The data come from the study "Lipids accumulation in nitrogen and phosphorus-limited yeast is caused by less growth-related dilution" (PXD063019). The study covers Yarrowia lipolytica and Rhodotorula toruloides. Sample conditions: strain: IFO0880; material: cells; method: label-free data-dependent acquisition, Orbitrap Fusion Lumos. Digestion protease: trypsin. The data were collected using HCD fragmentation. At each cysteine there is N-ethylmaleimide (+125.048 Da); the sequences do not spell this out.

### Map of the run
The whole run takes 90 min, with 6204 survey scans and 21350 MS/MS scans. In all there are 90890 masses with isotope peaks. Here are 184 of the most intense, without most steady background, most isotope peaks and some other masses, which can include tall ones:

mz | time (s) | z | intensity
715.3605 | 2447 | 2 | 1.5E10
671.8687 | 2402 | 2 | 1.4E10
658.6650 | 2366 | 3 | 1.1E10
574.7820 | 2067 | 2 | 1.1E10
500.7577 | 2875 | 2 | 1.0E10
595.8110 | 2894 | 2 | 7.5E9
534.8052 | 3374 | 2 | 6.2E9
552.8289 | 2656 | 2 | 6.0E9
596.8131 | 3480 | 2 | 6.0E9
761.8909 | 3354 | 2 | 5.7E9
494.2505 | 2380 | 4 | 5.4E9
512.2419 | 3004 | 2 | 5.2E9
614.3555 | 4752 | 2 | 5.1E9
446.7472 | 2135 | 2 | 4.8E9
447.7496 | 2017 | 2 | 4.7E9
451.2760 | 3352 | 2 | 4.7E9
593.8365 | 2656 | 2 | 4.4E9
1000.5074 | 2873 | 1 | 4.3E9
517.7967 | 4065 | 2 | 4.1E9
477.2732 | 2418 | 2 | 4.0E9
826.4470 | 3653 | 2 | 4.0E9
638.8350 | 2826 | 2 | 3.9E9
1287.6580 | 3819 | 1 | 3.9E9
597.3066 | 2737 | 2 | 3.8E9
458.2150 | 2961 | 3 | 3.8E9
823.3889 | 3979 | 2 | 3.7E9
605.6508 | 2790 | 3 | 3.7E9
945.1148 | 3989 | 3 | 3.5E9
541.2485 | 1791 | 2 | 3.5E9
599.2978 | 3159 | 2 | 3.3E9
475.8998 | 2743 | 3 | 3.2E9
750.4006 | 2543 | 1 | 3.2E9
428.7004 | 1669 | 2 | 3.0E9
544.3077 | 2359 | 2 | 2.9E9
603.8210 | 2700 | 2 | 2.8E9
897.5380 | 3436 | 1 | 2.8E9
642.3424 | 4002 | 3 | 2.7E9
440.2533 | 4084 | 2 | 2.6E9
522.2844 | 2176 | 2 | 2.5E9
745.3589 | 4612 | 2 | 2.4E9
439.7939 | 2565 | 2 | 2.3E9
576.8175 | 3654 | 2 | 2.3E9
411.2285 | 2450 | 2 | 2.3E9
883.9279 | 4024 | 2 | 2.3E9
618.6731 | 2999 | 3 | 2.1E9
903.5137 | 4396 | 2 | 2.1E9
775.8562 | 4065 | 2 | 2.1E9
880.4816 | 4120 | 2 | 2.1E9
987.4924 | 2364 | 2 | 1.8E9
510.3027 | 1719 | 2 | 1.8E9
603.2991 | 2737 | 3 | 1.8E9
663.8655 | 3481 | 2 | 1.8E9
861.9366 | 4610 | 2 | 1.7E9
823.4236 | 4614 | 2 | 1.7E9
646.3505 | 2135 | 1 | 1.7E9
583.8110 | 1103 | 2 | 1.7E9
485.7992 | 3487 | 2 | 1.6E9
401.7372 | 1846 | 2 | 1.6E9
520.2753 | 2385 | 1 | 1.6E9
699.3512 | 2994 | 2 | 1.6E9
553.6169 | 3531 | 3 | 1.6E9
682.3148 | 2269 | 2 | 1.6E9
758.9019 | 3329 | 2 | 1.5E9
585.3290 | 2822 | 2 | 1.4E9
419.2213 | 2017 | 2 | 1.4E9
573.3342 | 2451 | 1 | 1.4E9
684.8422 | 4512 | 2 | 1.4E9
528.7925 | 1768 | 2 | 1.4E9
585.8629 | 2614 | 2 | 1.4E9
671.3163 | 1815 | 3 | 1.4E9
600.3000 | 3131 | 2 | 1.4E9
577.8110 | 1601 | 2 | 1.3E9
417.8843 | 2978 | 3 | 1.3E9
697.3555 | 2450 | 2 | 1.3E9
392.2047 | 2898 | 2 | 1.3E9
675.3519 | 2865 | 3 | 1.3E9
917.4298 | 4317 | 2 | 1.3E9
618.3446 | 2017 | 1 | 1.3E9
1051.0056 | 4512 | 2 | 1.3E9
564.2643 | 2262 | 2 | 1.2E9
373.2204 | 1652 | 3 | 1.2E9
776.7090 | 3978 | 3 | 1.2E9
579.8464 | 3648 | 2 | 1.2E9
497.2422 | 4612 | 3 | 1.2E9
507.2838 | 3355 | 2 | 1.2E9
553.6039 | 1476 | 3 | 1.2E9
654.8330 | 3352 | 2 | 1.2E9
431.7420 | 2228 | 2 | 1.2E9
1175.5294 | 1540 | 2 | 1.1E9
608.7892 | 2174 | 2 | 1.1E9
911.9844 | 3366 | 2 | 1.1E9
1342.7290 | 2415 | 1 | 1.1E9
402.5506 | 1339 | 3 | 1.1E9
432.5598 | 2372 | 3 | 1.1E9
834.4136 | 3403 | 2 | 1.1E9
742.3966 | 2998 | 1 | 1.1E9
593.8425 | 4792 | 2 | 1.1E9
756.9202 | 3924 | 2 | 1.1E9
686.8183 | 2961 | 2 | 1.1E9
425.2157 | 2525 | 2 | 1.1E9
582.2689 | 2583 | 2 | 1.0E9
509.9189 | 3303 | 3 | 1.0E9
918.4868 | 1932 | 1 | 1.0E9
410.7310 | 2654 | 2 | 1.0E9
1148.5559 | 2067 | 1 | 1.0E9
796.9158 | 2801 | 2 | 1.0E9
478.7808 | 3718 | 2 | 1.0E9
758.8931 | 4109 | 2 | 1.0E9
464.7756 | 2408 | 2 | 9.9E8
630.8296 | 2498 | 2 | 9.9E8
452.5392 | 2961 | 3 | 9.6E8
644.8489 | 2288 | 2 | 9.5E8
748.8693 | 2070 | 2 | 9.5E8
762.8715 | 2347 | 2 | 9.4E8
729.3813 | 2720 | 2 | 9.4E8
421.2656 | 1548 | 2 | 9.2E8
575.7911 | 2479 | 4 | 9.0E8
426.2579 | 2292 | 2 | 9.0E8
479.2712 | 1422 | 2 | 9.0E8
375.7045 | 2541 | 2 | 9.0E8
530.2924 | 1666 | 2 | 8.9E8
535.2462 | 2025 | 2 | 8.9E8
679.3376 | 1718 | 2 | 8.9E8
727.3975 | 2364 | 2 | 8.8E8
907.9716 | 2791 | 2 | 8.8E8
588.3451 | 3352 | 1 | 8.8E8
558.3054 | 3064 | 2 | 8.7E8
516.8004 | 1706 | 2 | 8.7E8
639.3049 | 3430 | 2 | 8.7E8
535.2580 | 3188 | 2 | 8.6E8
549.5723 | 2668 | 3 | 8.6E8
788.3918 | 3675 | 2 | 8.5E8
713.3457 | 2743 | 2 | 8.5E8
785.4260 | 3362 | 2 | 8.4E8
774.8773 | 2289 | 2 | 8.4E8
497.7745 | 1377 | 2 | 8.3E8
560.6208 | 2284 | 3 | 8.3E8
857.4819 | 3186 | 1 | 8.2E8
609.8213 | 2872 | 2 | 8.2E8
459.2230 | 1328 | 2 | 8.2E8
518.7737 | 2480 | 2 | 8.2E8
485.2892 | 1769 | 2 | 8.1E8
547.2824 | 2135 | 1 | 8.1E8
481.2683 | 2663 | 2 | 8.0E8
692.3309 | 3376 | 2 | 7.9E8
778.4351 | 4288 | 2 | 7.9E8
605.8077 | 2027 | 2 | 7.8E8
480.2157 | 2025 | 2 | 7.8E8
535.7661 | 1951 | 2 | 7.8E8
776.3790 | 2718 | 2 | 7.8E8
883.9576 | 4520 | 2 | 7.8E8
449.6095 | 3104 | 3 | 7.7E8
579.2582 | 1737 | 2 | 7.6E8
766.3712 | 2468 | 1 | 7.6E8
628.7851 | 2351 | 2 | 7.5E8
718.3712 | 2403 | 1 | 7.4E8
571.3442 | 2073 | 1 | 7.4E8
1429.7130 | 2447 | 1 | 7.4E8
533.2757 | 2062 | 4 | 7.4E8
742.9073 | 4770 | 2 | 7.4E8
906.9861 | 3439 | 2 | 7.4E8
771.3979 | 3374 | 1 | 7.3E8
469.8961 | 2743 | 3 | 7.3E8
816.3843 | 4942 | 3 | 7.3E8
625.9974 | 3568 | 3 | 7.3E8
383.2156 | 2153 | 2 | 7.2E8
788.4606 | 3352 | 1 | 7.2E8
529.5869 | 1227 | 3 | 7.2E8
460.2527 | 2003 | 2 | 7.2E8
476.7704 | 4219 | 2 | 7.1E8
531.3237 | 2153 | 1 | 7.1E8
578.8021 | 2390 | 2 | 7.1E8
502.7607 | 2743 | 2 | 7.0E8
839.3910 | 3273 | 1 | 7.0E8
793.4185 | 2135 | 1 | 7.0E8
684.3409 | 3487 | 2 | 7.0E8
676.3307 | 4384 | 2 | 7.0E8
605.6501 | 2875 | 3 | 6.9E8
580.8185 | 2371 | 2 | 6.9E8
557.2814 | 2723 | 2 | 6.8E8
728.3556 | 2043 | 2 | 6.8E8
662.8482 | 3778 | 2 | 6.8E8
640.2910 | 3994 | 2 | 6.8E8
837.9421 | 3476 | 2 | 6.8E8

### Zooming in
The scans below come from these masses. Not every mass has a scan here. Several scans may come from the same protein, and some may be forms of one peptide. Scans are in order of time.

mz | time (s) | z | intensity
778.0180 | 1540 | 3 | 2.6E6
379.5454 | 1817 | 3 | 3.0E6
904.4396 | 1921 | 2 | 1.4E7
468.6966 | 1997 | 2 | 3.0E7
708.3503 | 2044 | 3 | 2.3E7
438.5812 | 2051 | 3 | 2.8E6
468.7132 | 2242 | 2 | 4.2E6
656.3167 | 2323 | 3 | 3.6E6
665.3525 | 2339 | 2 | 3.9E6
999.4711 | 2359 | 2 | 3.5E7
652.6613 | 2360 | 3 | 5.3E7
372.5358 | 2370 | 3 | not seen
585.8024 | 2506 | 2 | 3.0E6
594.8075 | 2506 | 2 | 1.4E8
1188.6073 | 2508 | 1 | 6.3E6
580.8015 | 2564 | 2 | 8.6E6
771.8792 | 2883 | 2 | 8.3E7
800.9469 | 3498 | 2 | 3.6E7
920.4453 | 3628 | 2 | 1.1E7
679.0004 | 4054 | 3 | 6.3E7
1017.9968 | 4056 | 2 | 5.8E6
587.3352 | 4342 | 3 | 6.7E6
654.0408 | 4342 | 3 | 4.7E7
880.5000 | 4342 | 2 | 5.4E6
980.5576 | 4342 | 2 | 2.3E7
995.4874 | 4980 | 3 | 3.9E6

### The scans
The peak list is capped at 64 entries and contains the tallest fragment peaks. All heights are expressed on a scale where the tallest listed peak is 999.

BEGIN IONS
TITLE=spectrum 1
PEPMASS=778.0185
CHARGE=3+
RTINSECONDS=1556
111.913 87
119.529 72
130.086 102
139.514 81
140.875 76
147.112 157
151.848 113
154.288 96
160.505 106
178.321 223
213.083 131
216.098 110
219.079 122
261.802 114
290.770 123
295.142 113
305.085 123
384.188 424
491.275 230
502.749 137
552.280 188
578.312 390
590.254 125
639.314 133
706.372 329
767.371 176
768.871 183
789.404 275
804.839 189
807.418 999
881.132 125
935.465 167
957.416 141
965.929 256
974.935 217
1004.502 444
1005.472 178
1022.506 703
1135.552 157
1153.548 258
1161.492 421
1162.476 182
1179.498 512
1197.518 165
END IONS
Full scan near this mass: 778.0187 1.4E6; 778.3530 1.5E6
Fragment annotation:
147.11,y1
491.28,y5
578.31,y6
706.37,y7
807.42,y8
935.47,y9
1022.51,y10
1153.55,y11
974.94,y21 2+
384.19,b4
552.28,b6
639.31,b7
767.37,b9
1179.50,b14
130.09,y1-NH3
789.40,y8-H2O
1004.50,y10-H2O
1005.47,y10-NH3
502.75,y10-H2O 2+
1135.55,y11-H2O
965.93,y21-H2O 2+
1161.49,b14-H2O
1162.48,b14-NH3
216.10,int NT
219.08,int SM
Assignment: APNTPASGANGD(-18.01)GSMSQTQSGSTVK (0.45); else APNTPASGANGDGS(-18.01)MSQTQSGSTVK (0.35)
Protein: Protease 1 (P15636, Achromobacter lyticus), a common contaminant, if the peptide is right

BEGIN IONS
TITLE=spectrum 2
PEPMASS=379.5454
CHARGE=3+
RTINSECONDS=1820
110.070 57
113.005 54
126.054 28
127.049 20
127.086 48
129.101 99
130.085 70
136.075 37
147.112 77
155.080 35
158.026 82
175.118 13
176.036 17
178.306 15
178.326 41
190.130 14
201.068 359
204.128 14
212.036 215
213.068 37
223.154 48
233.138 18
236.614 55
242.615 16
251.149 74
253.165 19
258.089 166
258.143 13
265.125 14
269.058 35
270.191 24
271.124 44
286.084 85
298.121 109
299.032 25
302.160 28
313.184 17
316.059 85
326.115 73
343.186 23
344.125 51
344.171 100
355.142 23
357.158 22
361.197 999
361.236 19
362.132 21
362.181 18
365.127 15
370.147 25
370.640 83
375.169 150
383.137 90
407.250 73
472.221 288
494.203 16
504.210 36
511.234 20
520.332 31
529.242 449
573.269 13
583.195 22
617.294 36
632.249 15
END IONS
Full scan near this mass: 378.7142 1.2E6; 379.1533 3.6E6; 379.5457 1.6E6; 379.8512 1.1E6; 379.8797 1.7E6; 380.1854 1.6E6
Fragment annotation:
147.11,y1
504.21,y3
617.29,y4
270.19,b2
407.25,b3
204.13,b3 2+
520.33,b4
129.10,y1-H2O
130.09,y1-NH3
258.14,y2-H2O
253.17,b2-NH3
127.09,b2-NH3 2+
110.07,imm. H
Assignment: LRHILCEK (0.65)
Protein: Peptidyl-prolyl cis-trans isomerase (RHTO0S_02e14532g, A0A061AJU6), if the peptide is right

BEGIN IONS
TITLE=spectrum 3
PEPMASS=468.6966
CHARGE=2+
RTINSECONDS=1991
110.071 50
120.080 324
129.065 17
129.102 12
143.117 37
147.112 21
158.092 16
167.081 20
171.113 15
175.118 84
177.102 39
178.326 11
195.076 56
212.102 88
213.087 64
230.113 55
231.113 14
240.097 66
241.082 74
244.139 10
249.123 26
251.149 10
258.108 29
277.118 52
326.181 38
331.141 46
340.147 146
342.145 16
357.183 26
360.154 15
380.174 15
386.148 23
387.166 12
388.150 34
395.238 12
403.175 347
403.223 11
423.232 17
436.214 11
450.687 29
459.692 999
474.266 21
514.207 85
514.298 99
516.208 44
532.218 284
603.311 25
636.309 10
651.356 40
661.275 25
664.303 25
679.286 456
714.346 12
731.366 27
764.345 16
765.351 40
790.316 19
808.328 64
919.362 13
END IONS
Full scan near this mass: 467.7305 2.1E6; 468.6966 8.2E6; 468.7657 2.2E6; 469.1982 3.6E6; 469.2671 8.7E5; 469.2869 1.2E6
Fragment annotation: -
Assignment: no confident match

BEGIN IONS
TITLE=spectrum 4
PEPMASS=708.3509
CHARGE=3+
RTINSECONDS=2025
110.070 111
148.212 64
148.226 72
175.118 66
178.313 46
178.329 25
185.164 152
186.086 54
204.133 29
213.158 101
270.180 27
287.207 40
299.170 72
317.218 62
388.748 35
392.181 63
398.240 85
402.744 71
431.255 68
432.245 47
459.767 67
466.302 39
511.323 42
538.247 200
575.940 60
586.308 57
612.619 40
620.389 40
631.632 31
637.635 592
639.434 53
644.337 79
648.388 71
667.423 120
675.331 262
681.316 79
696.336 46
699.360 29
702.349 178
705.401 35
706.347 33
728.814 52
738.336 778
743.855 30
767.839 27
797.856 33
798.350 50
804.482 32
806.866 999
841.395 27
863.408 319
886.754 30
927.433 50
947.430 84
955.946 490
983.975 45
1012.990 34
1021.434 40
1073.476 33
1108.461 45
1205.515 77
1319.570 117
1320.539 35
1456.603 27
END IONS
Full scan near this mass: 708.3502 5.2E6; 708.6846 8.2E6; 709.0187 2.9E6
Fragment annotation: -
Assignment: unassigned

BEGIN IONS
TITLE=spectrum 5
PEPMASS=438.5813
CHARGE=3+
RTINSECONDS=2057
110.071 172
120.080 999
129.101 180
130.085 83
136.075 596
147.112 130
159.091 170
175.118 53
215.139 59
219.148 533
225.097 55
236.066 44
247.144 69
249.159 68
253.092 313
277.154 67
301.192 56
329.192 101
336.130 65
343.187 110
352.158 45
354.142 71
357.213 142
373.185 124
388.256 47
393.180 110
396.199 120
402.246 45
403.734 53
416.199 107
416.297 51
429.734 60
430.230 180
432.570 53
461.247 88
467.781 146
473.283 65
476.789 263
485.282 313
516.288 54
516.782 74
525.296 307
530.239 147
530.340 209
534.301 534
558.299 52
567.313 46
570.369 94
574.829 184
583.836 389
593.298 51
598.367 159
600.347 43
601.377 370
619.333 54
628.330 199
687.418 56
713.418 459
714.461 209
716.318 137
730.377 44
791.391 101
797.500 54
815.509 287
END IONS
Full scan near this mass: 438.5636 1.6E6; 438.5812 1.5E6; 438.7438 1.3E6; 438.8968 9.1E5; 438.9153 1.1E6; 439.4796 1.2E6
Fragment annotation:
147.11,y1
416.30,y3
530.34,y4
601.38,y5
301.19,y5 2+
714.46,y6
815.51,y7
476.79,y8 2+
534.30,y9 2+
583.84,y10 2+
247.14,b2
129.10,y1-H2O
130.09,y1-NH3
797.50,y7-H2O
467.78,y8-H2O 2+
525.30,y9-H2O 2+
574.83,y10-H2O 2+
219.15,a2
215.14,int TL
225.10,int N(+0.98)H-CO
253.09,int N(+0.98)H
336.13,int N(+0.98)HT-H2O
352.16,int VN(+0.98)H
354.14,int N(+0.98)HT
110.07,imm. H
120.08,imm. F
Assignment: FVN(+0.98)HTLANLRK (0.99)
Protein: Alternative oxidase (RHTO0S_09e04192g, A0A061B4L4)

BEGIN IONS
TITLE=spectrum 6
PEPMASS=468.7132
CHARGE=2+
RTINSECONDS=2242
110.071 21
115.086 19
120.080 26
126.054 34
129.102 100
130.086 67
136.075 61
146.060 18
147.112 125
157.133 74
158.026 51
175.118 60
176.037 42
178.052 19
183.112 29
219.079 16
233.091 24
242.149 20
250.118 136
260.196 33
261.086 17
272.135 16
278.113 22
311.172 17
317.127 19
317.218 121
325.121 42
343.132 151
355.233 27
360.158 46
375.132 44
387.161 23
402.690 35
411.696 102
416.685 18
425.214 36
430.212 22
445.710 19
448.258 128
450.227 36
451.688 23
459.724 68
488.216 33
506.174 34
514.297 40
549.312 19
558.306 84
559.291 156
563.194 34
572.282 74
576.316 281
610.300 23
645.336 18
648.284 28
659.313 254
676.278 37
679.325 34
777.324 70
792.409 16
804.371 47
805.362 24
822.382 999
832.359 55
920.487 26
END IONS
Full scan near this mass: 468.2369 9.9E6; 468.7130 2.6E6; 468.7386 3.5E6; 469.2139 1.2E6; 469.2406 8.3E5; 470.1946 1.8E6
Fragment annotation:
175.12,y1
425.21,y3
572.28,y4
659.31,y5
822.38,y6
411.70,y6 2+
278.11,b2
804.37,y6-H2O
402.69,y6-H2O 2+
261.09,b2-NH3
250.12,a2
120.08,imm. F
136.08,imm. Y
Assignment: NYSFSYR (0.95)
Protein: DNA topoisomerase (Rt10032_c09g4017, A0A511KI03)

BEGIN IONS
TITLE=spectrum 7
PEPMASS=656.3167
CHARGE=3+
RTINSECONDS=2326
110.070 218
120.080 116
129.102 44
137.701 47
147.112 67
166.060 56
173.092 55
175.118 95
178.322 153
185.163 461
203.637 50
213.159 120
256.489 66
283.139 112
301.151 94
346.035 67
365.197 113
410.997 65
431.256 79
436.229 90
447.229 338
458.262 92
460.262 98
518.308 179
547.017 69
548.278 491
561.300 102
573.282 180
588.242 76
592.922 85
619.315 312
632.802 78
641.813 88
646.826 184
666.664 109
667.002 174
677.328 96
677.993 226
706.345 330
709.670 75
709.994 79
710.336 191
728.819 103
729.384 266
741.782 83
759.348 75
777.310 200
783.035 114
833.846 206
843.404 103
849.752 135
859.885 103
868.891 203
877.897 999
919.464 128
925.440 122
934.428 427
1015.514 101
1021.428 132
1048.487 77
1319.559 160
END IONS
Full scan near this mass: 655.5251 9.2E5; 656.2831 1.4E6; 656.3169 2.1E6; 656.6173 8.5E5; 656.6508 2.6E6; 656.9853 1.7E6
Fragment annotation:
175.12,y1
447.23,y4
548.28,y5
619.32,y6
706.35,y7
1021.43,y9
1319.56,y13
728.82,y14 2+
877.90,y17 2+
934.43,y18 2+
213.16,b2
710.34,b14 2+
301.15,y6-H2O 2+
868.89,y17-H2O 2+
925.44,y18-H2O 2+
1015.51,b11-H2O
185.16,a2
173.09,int AT
436.23,int GQLH
110.07,imm. H
Assignment: VLGQLHGGPSSCSATGTNR (0.99)
Protein: Protease 1 (P15636, Achromobacter lyticus), a common contaminant

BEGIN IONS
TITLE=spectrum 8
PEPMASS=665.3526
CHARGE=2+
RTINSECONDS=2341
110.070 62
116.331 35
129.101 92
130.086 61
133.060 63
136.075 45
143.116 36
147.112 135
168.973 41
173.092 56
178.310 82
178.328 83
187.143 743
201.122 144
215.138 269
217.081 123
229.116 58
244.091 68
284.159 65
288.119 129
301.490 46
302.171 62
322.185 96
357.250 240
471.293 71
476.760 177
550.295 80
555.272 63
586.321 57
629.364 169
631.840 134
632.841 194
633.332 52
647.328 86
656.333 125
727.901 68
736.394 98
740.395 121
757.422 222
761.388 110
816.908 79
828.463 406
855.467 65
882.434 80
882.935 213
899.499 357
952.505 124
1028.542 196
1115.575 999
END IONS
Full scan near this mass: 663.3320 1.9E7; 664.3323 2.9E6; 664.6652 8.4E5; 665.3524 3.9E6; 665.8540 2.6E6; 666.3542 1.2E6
Fragment annotation:
147.11,y1
357.25,y3
471.29,y4
629.36,y6
757.42,y7
828.46,y8
899.50,y9
1028.54,y10
1115.58,y11
215.14,b2
302.17,b3
129.10,y1-H2O
130.09,y1-NH3
740.40,y7-NH3
284.16,b3-H2O
555.27,b6-H2O
187.14,a2
201.12,int LS
217.08,int SE
288.12,int SEA
Assignment: TLSEAAQSANPIK (0.99)
Protein: histidinol-phosphate transaminase (FGENESH: predicted gene_3.420, A0A0K3CB42)

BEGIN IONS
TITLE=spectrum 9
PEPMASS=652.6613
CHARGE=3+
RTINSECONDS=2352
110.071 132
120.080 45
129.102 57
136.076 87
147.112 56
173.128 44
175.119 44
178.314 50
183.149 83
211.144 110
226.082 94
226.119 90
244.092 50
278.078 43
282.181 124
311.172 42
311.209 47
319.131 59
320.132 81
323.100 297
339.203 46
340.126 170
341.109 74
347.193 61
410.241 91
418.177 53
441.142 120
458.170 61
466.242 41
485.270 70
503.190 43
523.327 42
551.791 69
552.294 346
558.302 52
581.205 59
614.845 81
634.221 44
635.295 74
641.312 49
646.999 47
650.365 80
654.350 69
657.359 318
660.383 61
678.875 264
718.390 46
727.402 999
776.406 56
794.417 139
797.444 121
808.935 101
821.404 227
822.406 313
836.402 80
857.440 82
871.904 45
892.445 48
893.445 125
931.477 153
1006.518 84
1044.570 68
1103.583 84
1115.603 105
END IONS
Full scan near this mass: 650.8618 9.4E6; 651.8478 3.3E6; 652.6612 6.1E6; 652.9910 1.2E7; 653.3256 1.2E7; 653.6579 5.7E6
Fragment annotation:
147.11,y1
347.19,y3
657.36,y6
794.42,y7
931.48,y8
466.24,y8 2+
1044.57,y9
1115.60,y10
558.30,y10 2+
614.85,y11 2+
650.37,y12 2+
678.88,y13 2+
727.40,y14 2+
808.94,y15 2+
226.08,b2
340.13,b3
503.19,b4
129.10,y1-H2O
776.41,y7-H2O
718.39,y14-H2O 2+
857.44,y16-NH3 2+
323.10,b3-NH3
641.31,b12-H2O 2+
226.12,int PGA
311.17,int PNV
339.20,int PGAI
410.24,int PGAIA
523.33,int PGAIAI
110.07,imm. H
136.08,imm. Y
Assignment: D(-18.01)QNYPGAIAIHHPNVAEK (0.85)
Protein: Protease 1 (P15636, Achromobacter lyticus), a common contaminant

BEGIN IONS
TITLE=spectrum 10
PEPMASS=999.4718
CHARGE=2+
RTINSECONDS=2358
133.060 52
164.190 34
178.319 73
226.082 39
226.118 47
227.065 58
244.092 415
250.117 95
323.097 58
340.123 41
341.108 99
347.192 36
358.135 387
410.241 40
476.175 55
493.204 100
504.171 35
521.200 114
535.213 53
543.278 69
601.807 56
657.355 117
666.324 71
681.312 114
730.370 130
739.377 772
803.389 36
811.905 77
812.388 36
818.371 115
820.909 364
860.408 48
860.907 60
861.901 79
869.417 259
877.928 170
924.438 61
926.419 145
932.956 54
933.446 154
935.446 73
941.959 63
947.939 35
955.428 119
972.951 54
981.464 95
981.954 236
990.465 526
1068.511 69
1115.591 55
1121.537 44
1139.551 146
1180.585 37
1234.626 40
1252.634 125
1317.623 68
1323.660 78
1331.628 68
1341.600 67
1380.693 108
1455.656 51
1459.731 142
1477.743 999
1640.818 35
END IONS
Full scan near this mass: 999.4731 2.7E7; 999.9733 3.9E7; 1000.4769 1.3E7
Fragment annotation: -
Assignment: no confident match

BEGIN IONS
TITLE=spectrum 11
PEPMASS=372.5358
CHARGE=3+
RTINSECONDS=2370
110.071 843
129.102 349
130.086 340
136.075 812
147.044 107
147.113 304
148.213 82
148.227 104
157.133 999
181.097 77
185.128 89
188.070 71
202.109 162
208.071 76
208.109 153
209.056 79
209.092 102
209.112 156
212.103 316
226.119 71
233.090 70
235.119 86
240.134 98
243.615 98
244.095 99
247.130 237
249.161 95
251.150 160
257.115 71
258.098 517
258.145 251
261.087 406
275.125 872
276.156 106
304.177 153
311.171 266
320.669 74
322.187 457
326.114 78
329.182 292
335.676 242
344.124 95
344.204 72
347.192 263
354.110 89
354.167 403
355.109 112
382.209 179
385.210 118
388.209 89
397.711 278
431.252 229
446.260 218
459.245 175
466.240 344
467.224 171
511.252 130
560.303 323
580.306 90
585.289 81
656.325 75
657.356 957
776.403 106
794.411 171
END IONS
Compared with scan 9, this peptide measures about 840.38 Da lighter. The peaks in common include scan 9's y1, y3, y6, y7 and y8 2+.
Fragment annotation:
147.11,y1
276.16,y2
347.19,y3
446.26,y4
560.30,y5
657.36,y6
329.18,y6 2+
794.41,y7
397.71,y7 2+
466.24,y8 2+
185.13,b2
322.19,b3
459.25,b4
335.68,b6 2+
385.21,b7 2+
129.10,y1-H2O
130.09,y1-NH3
258.15,y2-H2O
320.67,y6-NH3 2+
776.40,y7-H2O
304.18,b3-H2O
157.13,a2
431.25,a4
212.10,int PN
235.12,int HP
247.13,int HH-CO
251.15,int IH
275.13,int HH
311.17,int PNV
382.21,int PNVA
388.21,int IHH
511.25,int PNVAE
110.07,imm. H
Assignment: AIHHPNVAEK (0.99)
Protein: Protease 1 (P15636, Achromobacter lyticus), a common contaminant

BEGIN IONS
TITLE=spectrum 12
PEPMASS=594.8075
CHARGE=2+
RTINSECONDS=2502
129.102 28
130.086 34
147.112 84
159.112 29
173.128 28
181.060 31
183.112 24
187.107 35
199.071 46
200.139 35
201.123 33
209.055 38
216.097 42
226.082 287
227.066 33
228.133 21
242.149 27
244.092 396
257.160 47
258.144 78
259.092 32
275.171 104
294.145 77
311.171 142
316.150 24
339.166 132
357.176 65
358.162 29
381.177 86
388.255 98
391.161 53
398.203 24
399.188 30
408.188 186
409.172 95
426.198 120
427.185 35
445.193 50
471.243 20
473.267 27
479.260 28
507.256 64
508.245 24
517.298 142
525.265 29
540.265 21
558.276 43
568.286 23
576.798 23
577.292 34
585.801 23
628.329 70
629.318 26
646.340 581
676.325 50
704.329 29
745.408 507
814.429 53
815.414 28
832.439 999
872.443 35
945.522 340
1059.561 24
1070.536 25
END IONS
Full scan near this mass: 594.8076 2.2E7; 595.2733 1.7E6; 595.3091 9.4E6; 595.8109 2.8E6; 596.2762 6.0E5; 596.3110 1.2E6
Fragment annotation:
147.11,y1
275.17,y2
388.26,y3
517.30,y4
646.34,y5
745.41,y6
832.44,y7
945.52,y8
473.27,y8 2+
1059.56,y9
244.09,b2
357.18,b3
129.10,y1-H2O
130.09,y1-NH3
257.16,y2-H2O
258.14,y2-NH3
628.33,y5-H2O
629.32,y5-NH3
814.43,y7-H2O
815.41,y7-NH3
226.08,b2-H2O
227.07,b2-NH3
339.17,b3-H2O
426.20,b4-H2O
427.19,b4-NH3
525.27,b5-H2O
216.10,a2
585.80,prec-H2O 2+
159.11,int SV-CO
173.13,int LS-CO
183.11,int LS-H2O
187.11,int SV
200.14,int NL-CO
201.12,int LS
228.13,int NL
242.15,int LQ
259.09,int EE
316.15,int SVE
358.16,int VEE
445.19,int SVEE
471.24,int VEEL
Assignment: ENLSVEELQK (0.99)
Protein: Alternative oxidase (RHTO0S_09e04192g, A0A061B4L4)

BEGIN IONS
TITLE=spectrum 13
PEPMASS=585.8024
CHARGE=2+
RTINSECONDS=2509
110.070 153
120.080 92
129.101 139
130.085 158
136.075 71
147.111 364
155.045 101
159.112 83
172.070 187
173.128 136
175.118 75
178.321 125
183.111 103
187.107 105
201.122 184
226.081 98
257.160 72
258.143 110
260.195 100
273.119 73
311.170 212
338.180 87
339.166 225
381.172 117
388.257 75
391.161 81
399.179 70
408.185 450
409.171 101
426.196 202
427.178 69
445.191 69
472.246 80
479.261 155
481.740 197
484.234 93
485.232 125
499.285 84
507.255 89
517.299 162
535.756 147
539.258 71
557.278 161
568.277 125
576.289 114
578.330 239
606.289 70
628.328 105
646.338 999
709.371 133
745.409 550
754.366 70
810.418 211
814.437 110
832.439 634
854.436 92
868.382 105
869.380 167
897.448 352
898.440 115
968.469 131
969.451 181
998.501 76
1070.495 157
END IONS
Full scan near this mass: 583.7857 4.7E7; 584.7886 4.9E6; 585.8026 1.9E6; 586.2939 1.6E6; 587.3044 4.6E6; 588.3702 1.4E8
Compared with scan 12, the neutral mass is about 18.01 Da lighter. The peaks in common include that scan's y1, y3, y4, y5, y6 and y7. Moved by the same mass: that scan's b2 to 226.08, b3 to 339.17.
Fragment annotation:
147.11,y1
388.26,y3
517.30,y4
646.34,y5
745.41,y6
832.44,y7
226.08,b2
339.17,b3
426.20,b4
129.10,y1-H2O
130.09,y1-NH3
257.16,y2-H2O
258.14,y2-NH3
499.29,y4-H2O
628.33,y5-H2O
814.44,y7-H2O
408.19,b4-H2O
409.17,b4-NH3
507.26,b5-H2O
311.17,a3
159.11,int SV-CO
173.13,int LS-CO
183.11,int LS-H2O
187.11,int SV
201.12,int LS
445.19,int SVEE
Assignment: (-18.01)-ENLSVEELQK (0.75)
Protein: Alternative oxidase (RHTO0S_09e04192g, A0A061B4L4), if the peptide is right

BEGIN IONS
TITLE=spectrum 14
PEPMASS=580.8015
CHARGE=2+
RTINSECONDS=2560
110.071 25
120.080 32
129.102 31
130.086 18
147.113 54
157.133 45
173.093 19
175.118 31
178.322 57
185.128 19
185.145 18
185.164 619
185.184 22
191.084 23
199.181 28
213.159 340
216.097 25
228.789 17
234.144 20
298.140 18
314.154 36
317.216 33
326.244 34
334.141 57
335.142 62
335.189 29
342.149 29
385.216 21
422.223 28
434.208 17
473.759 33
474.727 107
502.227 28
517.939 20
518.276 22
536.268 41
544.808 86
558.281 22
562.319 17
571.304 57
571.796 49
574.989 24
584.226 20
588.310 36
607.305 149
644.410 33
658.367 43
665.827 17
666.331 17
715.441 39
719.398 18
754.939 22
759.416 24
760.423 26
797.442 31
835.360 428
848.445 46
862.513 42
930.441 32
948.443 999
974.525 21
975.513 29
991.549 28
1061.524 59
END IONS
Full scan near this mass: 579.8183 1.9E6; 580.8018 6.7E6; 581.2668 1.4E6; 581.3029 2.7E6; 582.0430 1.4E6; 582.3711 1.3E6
Fragment annotation:
147.11,y1
234.14,y2
335.19,y3
422.22,y4
536.27,y5
607.31,y6
835.36,y7
948.44,y8
474.73,y8 2+
1061.52,y9
213.16,b2
326.24,b3
129.10,y1-H2O
130.09,y1-NH3
930.44,y8-H2O
185.16,a2
571.80,prec-H2O 2+
314.15,int LC-CO
342.15,int LC
Assignment: VILCANSTSK (0.99)
Protein: Replication factor C subunit 5 (AAT19DRAFT_13995, A0A2T0AAD0)
Looks chimeric with: APEFAEVIRK, 2+, precursor 580.33. Ions: b3 298.14, y5 644.41, y6 715.44, y7 862.51, y8 991.55

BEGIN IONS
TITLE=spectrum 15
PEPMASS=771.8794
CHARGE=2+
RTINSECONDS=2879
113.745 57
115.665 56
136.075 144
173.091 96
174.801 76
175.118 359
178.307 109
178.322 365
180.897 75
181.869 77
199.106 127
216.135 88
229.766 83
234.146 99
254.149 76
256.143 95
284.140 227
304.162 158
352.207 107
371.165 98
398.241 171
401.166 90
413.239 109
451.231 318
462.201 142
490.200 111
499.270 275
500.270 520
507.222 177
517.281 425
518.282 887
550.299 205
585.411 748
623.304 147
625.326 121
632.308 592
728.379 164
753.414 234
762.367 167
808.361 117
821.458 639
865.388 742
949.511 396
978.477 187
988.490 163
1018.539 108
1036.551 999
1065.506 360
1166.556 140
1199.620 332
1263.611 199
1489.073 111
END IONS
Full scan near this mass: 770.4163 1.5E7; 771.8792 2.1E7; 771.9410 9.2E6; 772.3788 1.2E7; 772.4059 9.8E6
Fragment annotation:
175.12,y1
304.16,y2
451.23,y3
550.30,y4
821.46,y7
949.51,y8
1036.55,y9
1199.62,y10
173.09,b2
507.22,b5
1018.54,y9-H2O
490.20,b5-NH3
136.08,imm. Y
Assignment: ATGNYSQGTIVFER (0.99)
Protein: Proteophosphoglycan ppg4 (FGENESH: predicted gene_4.28, A0A0K3CGU3)

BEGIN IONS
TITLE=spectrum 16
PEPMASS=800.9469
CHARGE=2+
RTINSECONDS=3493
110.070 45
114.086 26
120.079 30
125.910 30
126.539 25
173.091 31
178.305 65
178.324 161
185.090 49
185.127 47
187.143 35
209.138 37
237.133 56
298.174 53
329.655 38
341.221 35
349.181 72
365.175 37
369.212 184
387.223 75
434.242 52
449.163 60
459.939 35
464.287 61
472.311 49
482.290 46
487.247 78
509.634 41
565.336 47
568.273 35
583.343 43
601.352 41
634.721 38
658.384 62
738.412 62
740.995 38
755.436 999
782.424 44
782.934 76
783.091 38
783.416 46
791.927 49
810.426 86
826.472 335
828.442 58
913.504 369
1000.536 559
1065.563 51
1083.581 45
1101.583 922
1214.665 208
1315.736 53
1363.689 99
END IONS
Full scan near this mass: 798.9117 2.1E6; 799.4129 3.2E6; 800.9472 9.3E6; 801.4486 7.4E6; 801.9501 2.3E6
Fragment annotation:
349.18,y3
658.38,y6
755.44,y7
826.47,y8
913.50,y9
1000.54,y10
1101.58,y11
1214.67,y12
185.13,b2
387.22,b4
601.35,b6
738.41,y7-NH3
1083.58,y11-H2O
369.21,b4-H2O
482.29,b5-H2O
583.34,b6-H2O
828.44,b9-H2O
173.09,int AT
Assignment: LATTLTSSAPPLVSSR (0.99)
Protein: RNA polymerase II transcription factor B subunit 2 (Rt10032_c20g6361, A0A511KS52)

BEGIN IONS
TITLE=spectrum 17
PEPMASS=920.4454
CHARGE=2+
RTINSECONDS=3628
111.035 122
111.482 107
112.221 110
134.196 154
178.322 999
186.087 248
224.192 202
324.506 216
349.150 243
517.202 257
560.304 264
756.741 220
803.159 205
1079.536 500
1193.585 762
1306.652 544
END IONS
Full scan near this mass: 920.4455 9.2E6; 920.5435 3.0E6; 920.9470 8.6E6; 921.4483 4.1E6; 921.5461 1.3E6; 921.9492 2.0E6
Fragment annotation:
560.30,y5
1079.54,y10
1193.59,y11
1306.65,y12
186.09,b2
349.15,b3
517.20,b5-NH3
Assignment: GQYNAINGSFEVGNELK (0.90)
Protein: Proteophosphoglycan ppg4 (FGENESH: predicted gene_4.28, A0A0K3CGU3)

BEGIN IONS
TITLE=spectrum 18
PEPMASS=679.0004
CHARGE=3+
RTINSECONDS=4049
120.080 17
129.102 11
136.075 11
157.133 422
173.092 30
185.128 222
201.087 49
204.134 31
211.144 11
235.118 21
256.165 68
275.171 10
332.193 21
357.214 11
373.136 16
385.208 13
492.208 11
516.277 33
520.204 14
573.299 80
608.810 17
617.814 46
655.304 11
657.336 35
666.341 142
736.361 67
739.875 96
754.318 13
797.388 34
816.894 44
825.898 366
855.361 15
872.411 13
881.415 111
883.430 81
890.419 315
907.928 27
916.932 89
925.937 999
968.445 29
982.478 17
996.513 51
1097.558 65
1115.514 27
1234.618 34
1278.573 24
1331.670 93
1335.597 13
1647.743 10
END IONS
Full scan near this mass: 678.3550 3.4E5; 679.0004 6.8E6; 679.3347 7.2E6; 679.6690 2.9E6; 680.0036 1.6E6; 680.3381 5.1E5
Fragment annotation:
204.13,y2
275.17,y3
332.19,y4
516.28,y6
573.30,y7
736.36,y8
883.43,y9
996.51,y10
1097.56,y11
1234.62,y12
617.81,y12 2+
1331.67,y13
666.34,y13 2+
739.88,y14 2+
797.39,y15 2+
825.90,y16 2+
890.42,y17 2+
925.94,y18 2+
982.48,y19 2+
185.13,b2
256.17,b3
385.21,b4
129.10,y1-H2O
608.81,y12-H2O 2+
657.34,y13-H2O 2+
816.89,y16-H2O 2+
881.42,y17-H2O 2+
916.93,y18-H2O 2+
157.13,a2
357.21,a4
173.09,int AE-CO
201.09,int AE
235.12,int PH
373.14,int AEGD
120.08,imm. F
136.08,imm. Y
Assignment: ALAEGDFPHTLFYGPSGAGK (0.99)
Protein: Replication factor C subunit 5 (AAT19DRAFT_13995, A0A2T0AAD0)

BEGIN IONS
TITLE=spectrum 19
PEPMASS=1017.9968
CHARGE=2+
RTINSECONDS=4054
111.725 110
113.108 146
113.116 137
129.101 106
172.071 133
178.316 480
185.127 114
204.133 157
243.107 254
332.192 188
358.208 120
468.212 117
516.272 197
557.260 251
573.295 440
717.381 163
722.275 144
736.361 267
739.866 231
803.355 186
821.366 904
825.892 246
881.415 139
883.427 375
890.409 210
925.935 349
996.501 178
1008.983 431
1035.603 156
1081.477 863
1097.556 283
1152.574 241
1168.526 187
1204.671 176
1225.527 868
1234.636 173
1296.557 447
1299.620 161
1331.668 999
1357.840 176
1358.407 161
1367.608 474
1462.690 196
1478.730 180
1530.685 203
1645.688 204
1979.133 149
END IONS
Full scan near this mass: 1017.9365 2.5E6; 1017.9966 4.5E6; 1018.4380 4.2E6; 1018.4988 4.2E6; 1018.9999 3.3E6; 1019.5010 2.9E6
Same neutral mass as scan 18, at another charge and at about the same time. The peaks in common include scan 18's y10, y11, y12, y13, y14 2+, y16 2+, y17 2+ and y18 2+.
Fragment annotation:
204.13,y2
332.19,y4
516.27,y6
573.30,y7
736.36,y8
883.43,y9
996.50,y10
1097.56,y11
1234.64,y12
1331.67,y13
1478.73,y14
739.87,y14 2+
825.89,y16 2+
890.41,y17 2+
925.94,y18 2+
185.13,b2
557.26,b6
1152.57,b11
1299.62,b12
1462.69,b13
129.10,y1-H2O
881.42,y17-H2O 2+
1008.98,prec-H2O 2+
Assignment: ALAEGDFPHTLFYGPSGAGK (0.99)
Protein: Replication factor C subunit 5 (AAT19DRAFT_13995, A0A2T0AAD0)
Looks chimeric with: NGAFDYAAGSPYPFADEDK, 2+, precursor 1017.94. Ions: b2 172.07, b3 243.11, y7 821.37, y9 1081.48, y11 1225.53, y13 1367.61, y15 1645.69

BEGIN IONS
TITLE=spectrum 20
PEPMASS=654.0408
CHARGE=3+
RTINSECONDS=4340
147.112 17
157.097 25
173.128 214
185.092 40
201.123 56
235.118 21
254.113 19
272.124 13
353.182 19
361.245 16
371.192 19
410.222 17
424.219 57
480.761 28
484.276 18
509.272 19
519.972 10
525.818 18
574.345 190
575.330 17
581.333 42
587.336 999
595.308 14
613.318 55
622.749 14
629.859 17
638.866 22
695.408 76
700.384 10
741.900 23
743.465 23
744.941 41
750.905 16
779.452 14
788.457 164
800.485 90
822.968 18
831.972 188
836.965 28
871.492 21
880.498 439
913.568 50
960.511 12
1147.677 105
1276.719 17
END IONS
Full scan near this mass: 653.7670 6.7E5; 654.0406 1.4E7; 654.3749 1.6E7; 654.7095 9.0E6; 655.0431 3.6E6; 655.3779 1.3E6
Fragment annotation:
147.11,y1
361.25,y3
743.47,y7
800.49,y8
913.57,y9
525.82,y10 2+
1147.68,y11
574.35,y11 2+
1276.72,y12
638.87,y12 2+
695.41,y13 2+
744.94,y14 2+
788.46,y15 2+
831.97,y16 2+
880.50,y17 2+
587.34,y17 3+
201.12,b2
629.86,y12-H2O 2+
779.45,y15-H2O 2+
822.97,y16-H2O 2+
871.49,y17-H2O 2+
173.13,a2
157.10,int PS-CO
185.09,int PS
235.12,int PH
254.11,int PSS-H2O
272.12,int PSS
371.19,int PSSV
484.28,int PSSVL
613.32,int PSSVLE
Assignment: SLPSSVLEPHLGPTAITIK (0.99)
Protein: aspartate kinase (FGENESH: predicted gene_6.162, A0A0K3CCC1)

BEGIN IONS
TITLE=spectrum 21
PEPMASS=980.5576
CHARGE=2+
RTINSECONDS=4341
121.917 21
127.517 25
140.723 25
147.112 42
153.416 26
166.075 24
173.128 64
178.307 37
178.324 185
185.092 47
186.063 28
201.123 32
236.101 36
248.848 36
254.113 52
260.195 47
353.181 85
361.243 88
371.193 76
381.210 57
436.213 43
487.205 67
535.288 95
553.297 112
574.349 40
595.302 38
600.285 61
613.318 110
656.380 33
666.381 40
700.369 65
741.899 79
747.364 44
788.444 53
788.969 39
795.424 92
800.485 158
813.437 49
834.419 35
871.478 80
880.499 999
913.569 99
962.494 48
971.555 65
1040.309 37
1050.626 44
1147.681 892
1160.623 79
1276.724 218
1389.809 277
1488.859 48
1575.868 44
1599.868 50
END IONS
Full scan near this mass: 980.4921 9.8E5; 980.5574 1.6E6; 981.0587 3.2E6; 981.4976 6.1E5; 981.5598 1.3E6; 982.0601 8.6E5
The same neutral mass as scan 20, in a different charge state and at about the same time. Recurring here: scan 20's y1, y3, y8, y9, y11, y11 2+, y12 and y17 2+.
Fragment annotation:
147.11,y1
260.20,y2
361.24,y3
800.49,y8
913.57,y9
1050.63,y10
1147.68,y11
574.35,y11 2+
1276.72,y12
1389.81,y13
1488.86,y14
880.50,y17 2+
201.12,b2
813.44,b8
1160.62,b11
1599.87,b16
553.30,b6-H2O
666.38,b7-H2O
795.42,b8-H2O
173.13,a2
971.56,prec-H2O 2+
185.09,int PS
371.19,int PSSV
613.32,int PSSVLE
Assignment: SLPSSVLEPHLGPTAITIK (0.99)
Protein: aspartate kinase (FGENESH: predicted gene_6.162, A0A0K3CCC1)

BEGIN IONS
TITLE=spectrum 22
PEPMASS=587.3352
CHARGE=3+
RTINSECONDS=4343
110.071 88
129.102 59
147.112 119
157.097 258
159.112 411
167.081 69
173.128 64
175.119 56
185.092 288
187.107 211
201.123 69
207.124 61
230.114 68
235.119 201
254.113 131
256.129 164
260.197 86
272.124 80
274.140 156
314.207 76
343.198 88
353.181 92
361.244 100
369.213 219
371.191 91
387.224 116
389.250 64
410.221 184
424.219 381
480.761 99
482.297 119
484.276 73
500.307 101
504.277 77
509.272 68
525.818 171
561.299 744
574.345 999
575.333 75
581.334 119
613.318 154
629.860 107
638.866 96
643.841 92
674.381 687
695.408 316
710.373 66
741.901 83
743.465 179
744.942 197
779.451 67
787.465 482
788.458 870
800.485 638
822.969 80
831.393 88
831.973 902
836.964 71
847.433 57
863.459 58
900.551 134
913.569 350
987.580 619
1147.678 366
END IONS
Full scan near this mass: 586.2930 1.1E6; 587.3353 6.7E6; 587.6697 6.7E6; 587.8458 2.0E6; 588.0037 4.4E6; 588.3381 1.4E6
Relative to scan 20, this peptide measures about 200.12 Da lighter. The two peak together, so the shorter may have broken off the longer in the ion source. Shared peaks include that scan's y10 2+, y11, y11 2+, y12 2+, y13 2+, y14 2+, y15 2+ and y16 2+.
Fragment annotation:
147.11,y1
260.20,y2
361.24,y3
743.47,y7
800.49,y8
913.57,y9
525.82,y10 2+
1147.68,y11
574.35,y11 2+
638.87,y12 2+
695.41,y13 2+
744.94,y14 2+
788.46,y15 2+
831.97,y16 2+
185.09,b2
272.12,b3
371.19,b4
484.28,b5
613.32,b6
710.37,b7
847.43,b8
424.22,b8 2+
480.76,b9 2+
509.27,b10 2+
643.84,b13 2+
129.10,y1-H2O
629.86,y12-H2O 2+
779.45,y15-H2O 2+
822.97,y16-H2O 2+
167.08,b2-H2O
254.11,b3-H2O
353.18,b4-H2O
741.90,b15-H2O 2+
157.10,a2
343.20,a4
581.33,prec-H2O 3+
159.11,int SV-CO
187.11,int SV
207.12,int PH-CO
235.12,int PH
256.13,int GPT
274.14,int SSV
369.21,int LGPT
387.22,int SSVL
110.07,imm. H
Assignment: PSSVLEPHLGPTAITIK (0.99)
Protein: aspartate kinase (FGENESH: predicted gene_6.162, A0A0K3CCC1)

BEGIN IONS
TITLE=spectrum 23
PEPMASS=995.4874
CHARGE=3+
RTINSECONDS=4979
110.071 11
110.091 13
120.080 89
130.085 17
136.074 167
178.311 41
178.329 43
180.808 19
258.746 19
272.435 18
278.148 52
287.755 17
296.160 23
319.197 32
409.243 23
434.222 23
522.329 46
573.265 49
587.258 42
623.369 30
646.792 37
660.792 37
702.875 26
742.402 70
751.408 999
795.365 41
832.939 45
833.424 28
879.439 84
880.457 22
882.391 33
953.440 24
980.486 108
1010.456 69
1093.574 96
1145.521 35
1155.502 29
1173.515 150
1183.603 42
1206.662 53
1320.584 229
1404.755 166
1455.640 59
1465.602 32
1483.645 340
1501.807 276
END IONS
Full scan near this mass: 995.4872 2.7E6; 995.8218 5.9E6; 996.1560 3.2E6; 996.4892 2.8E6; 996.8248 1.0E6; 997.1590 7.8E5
Fragment annotation:
319.20,y3
434.22,y4
879.44,y9
980.49,y10
1093.57,y11
1206.66,y12
1404.76,y14
702.88,y14 2+
1501.81,y15
751.41,y15 2+
832.94,y16 2+
795.37,b8
882.39,b9
953.44,b10
1010.46,b11
1173.52,b12
587.26,b12 2+
1320.58,b13
660.79,b13 2+
1483.65,b14
130.09,y1-NH3
742.40,y15-H2O 2+
1155.50,b12-H2O
1145.52,a12
278.15,int PPT-H2O
296.16,int PPT
409.24,int PPTL
522.33,int PPTLI
110.07,imm. H
120.08,imm. F
136.07,imm. Y
Assignment: SGLDGHDLSAGYFYPPTLITGTSTVDATK (0.99)
Protein: BY PROTMAP: gi|472586137|gb|EMS23665.1| aldehyde dehydrogenase [Rhodosporidium toruloides NP11] gi|647397778|emb|CDR41031.1| RHTO0S05e10990g1_1 [Rhodosporidium toruloides] (FGENESH: predicted gene_12.316, A0A0K3CPB6)

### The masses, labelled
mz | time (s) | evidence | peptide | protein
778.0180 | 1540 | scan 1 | APNTPASGANGD(-18.01)GSMSQTQSGSTVK (only a guess) | Protease 1 (P15636) of Achromobacter lyticus, a contaminant, if the peptide is right
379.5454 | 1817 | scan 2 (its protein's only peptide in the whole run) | LRHILCEK (uncertain) | Peptidyl-prolyl cis-trans isomerase (A0A061AJU6), if the peptide is right (rests on one peptide)
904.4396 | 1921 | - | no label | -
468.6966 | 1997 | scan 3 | no label | -
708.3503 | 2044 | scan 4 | no label | -
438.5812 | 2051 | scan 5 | FVN(+0.98)HTLANLRK | Alternative oxidase (A0A061B4L4)
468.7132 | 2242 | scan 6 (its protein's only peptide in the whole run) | NYSFSYR | DNA topoisomerase (A0A511KI03) (rests on one peptide)
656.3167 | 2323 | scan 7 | VLGQLHGGPSSCSATGTNR | Protease 1 (P15636) of Achromobacter lyticus, a contaminant
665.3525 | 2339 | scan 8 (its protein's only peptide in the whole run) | TLSEAAQSANPIK | histidinol-phosphate transaminase (A0A0K3CB42) (rests on one peptide)
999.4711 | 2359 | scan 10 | no label | -
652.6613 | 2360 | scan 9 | D(-18.01)QNYPGAIAIHHPNVAEK | Protease 1 (P15636) of Achromobacter lyticus, a contaminant
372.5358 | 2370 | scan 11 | AIHHPNVAEK | Protease 1 (P15636) of Achromobacter lyticus, a contaminant
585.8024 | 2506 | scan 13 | (-18.01)-ENLSVEELQK (uncertain) | Alternative oxidase (A0A061B4L4), if the peptide is right
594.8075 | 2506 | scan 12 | ENLSVEELQK | Alternative oxidase (A0A061B4L4)
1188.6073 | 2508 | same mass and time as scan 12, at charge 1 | ENLSVEELQK | Alternative oxidase (A0A061B4L4)
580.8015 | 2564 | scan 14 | VILCANSTSK | Replication factor C subunit 5 (A0A2T0AAD0)
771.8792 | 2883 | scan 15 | ATGNYSQGTIVFER | Proteophosphoglycan ppg4 (A0A0K3CGU3)
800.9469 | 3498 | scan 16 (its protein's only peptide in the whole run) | LATTLTSSAPPLVSSR | RNA polymerase II transcription factor B subunit 2 (A0A511KS52) (rests on one peptide)
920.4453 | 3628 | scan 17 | GQYNAINGSFEVGNELK | Proteophosphoglycan ppg4 (A0A0K3CGU3)
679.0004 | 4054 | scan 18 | ALAEGDFPHTLFYGPSGAGK | Replication factor C subunit 5 (A0A2T0AAD0)
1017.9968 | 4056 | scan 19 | ALAEGDFPHTLFYGPSGAGK | Replication factor C subunit 5 (A0A2T0AAD0)
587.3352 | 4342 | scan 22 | PSSVLEPHLGPTAITIK | aspartate kinase (A0A0K3CCC1)
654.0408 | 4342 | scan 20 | SLPSSVLEPHLGPTAITIK | aspartate kinase (A0A0K3CCC1)
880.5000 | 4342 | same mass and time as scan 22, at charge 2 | PSSVLEPHLGPTAITIK | aspartate kinase (A0A0K3CCC1)
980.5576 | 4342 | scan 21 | SLPSSVLEPHLGPTAITIK | aspartate kinase (A0A0K3CCC1)
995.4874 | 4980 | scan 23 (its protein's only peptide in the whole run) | SGLDGHDLSAGYFYPPTLITGTSTVDATK | BY PROTMAP: gi|472586137|gb|EMS23665.1| aldehyde dehydrogenase [Rhodosporidium toruloides NP11] gi|647397778|emb|CDR41031.1| RHTO0S05e10990g1_1 [Rhodosporidium toruloides] (A0A0K3CPB6) (rests on one peptide)

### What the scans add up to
- Scans 5 and 12: 2 peptides of Alternative oxidase (RHTO0S_09e04192g, A0A061B4L4). These scans cover residues 156-165 and 335-345 of its 396 residues. Scan 13 may belong here too.
- Scans 7, 9 and 11: 3 peptides of Protease 1 (P15636, Achromobacter lyticus), a common contaminant. These scans cover residues 343-360 and 410-428 of its 653 residues. Scan 1 may belong here too.
- Scans 14, 18 and 19: 2 peptides of Replication factor C subunit 5 (AAT19DRAFT_13995, A0A2T0AAD0). These scans cover residues 28-47 and 160-169 of its 368 residues.
- Scans 15 and 17: 2 peptides of Proteophosphoglycan ppg4 (FGENESH: predicted gene_4.28, A0A0K3CGU3). These scans cover residues 52-65 and 312-328 of its 506 residues.
- Scans 20, 21 and 22: 2 peptides of aspartate kinase (FGENESH: predicted gene_6.162, A0A0K3CCC1). These scans cover residues 420-438 of its 586 residues.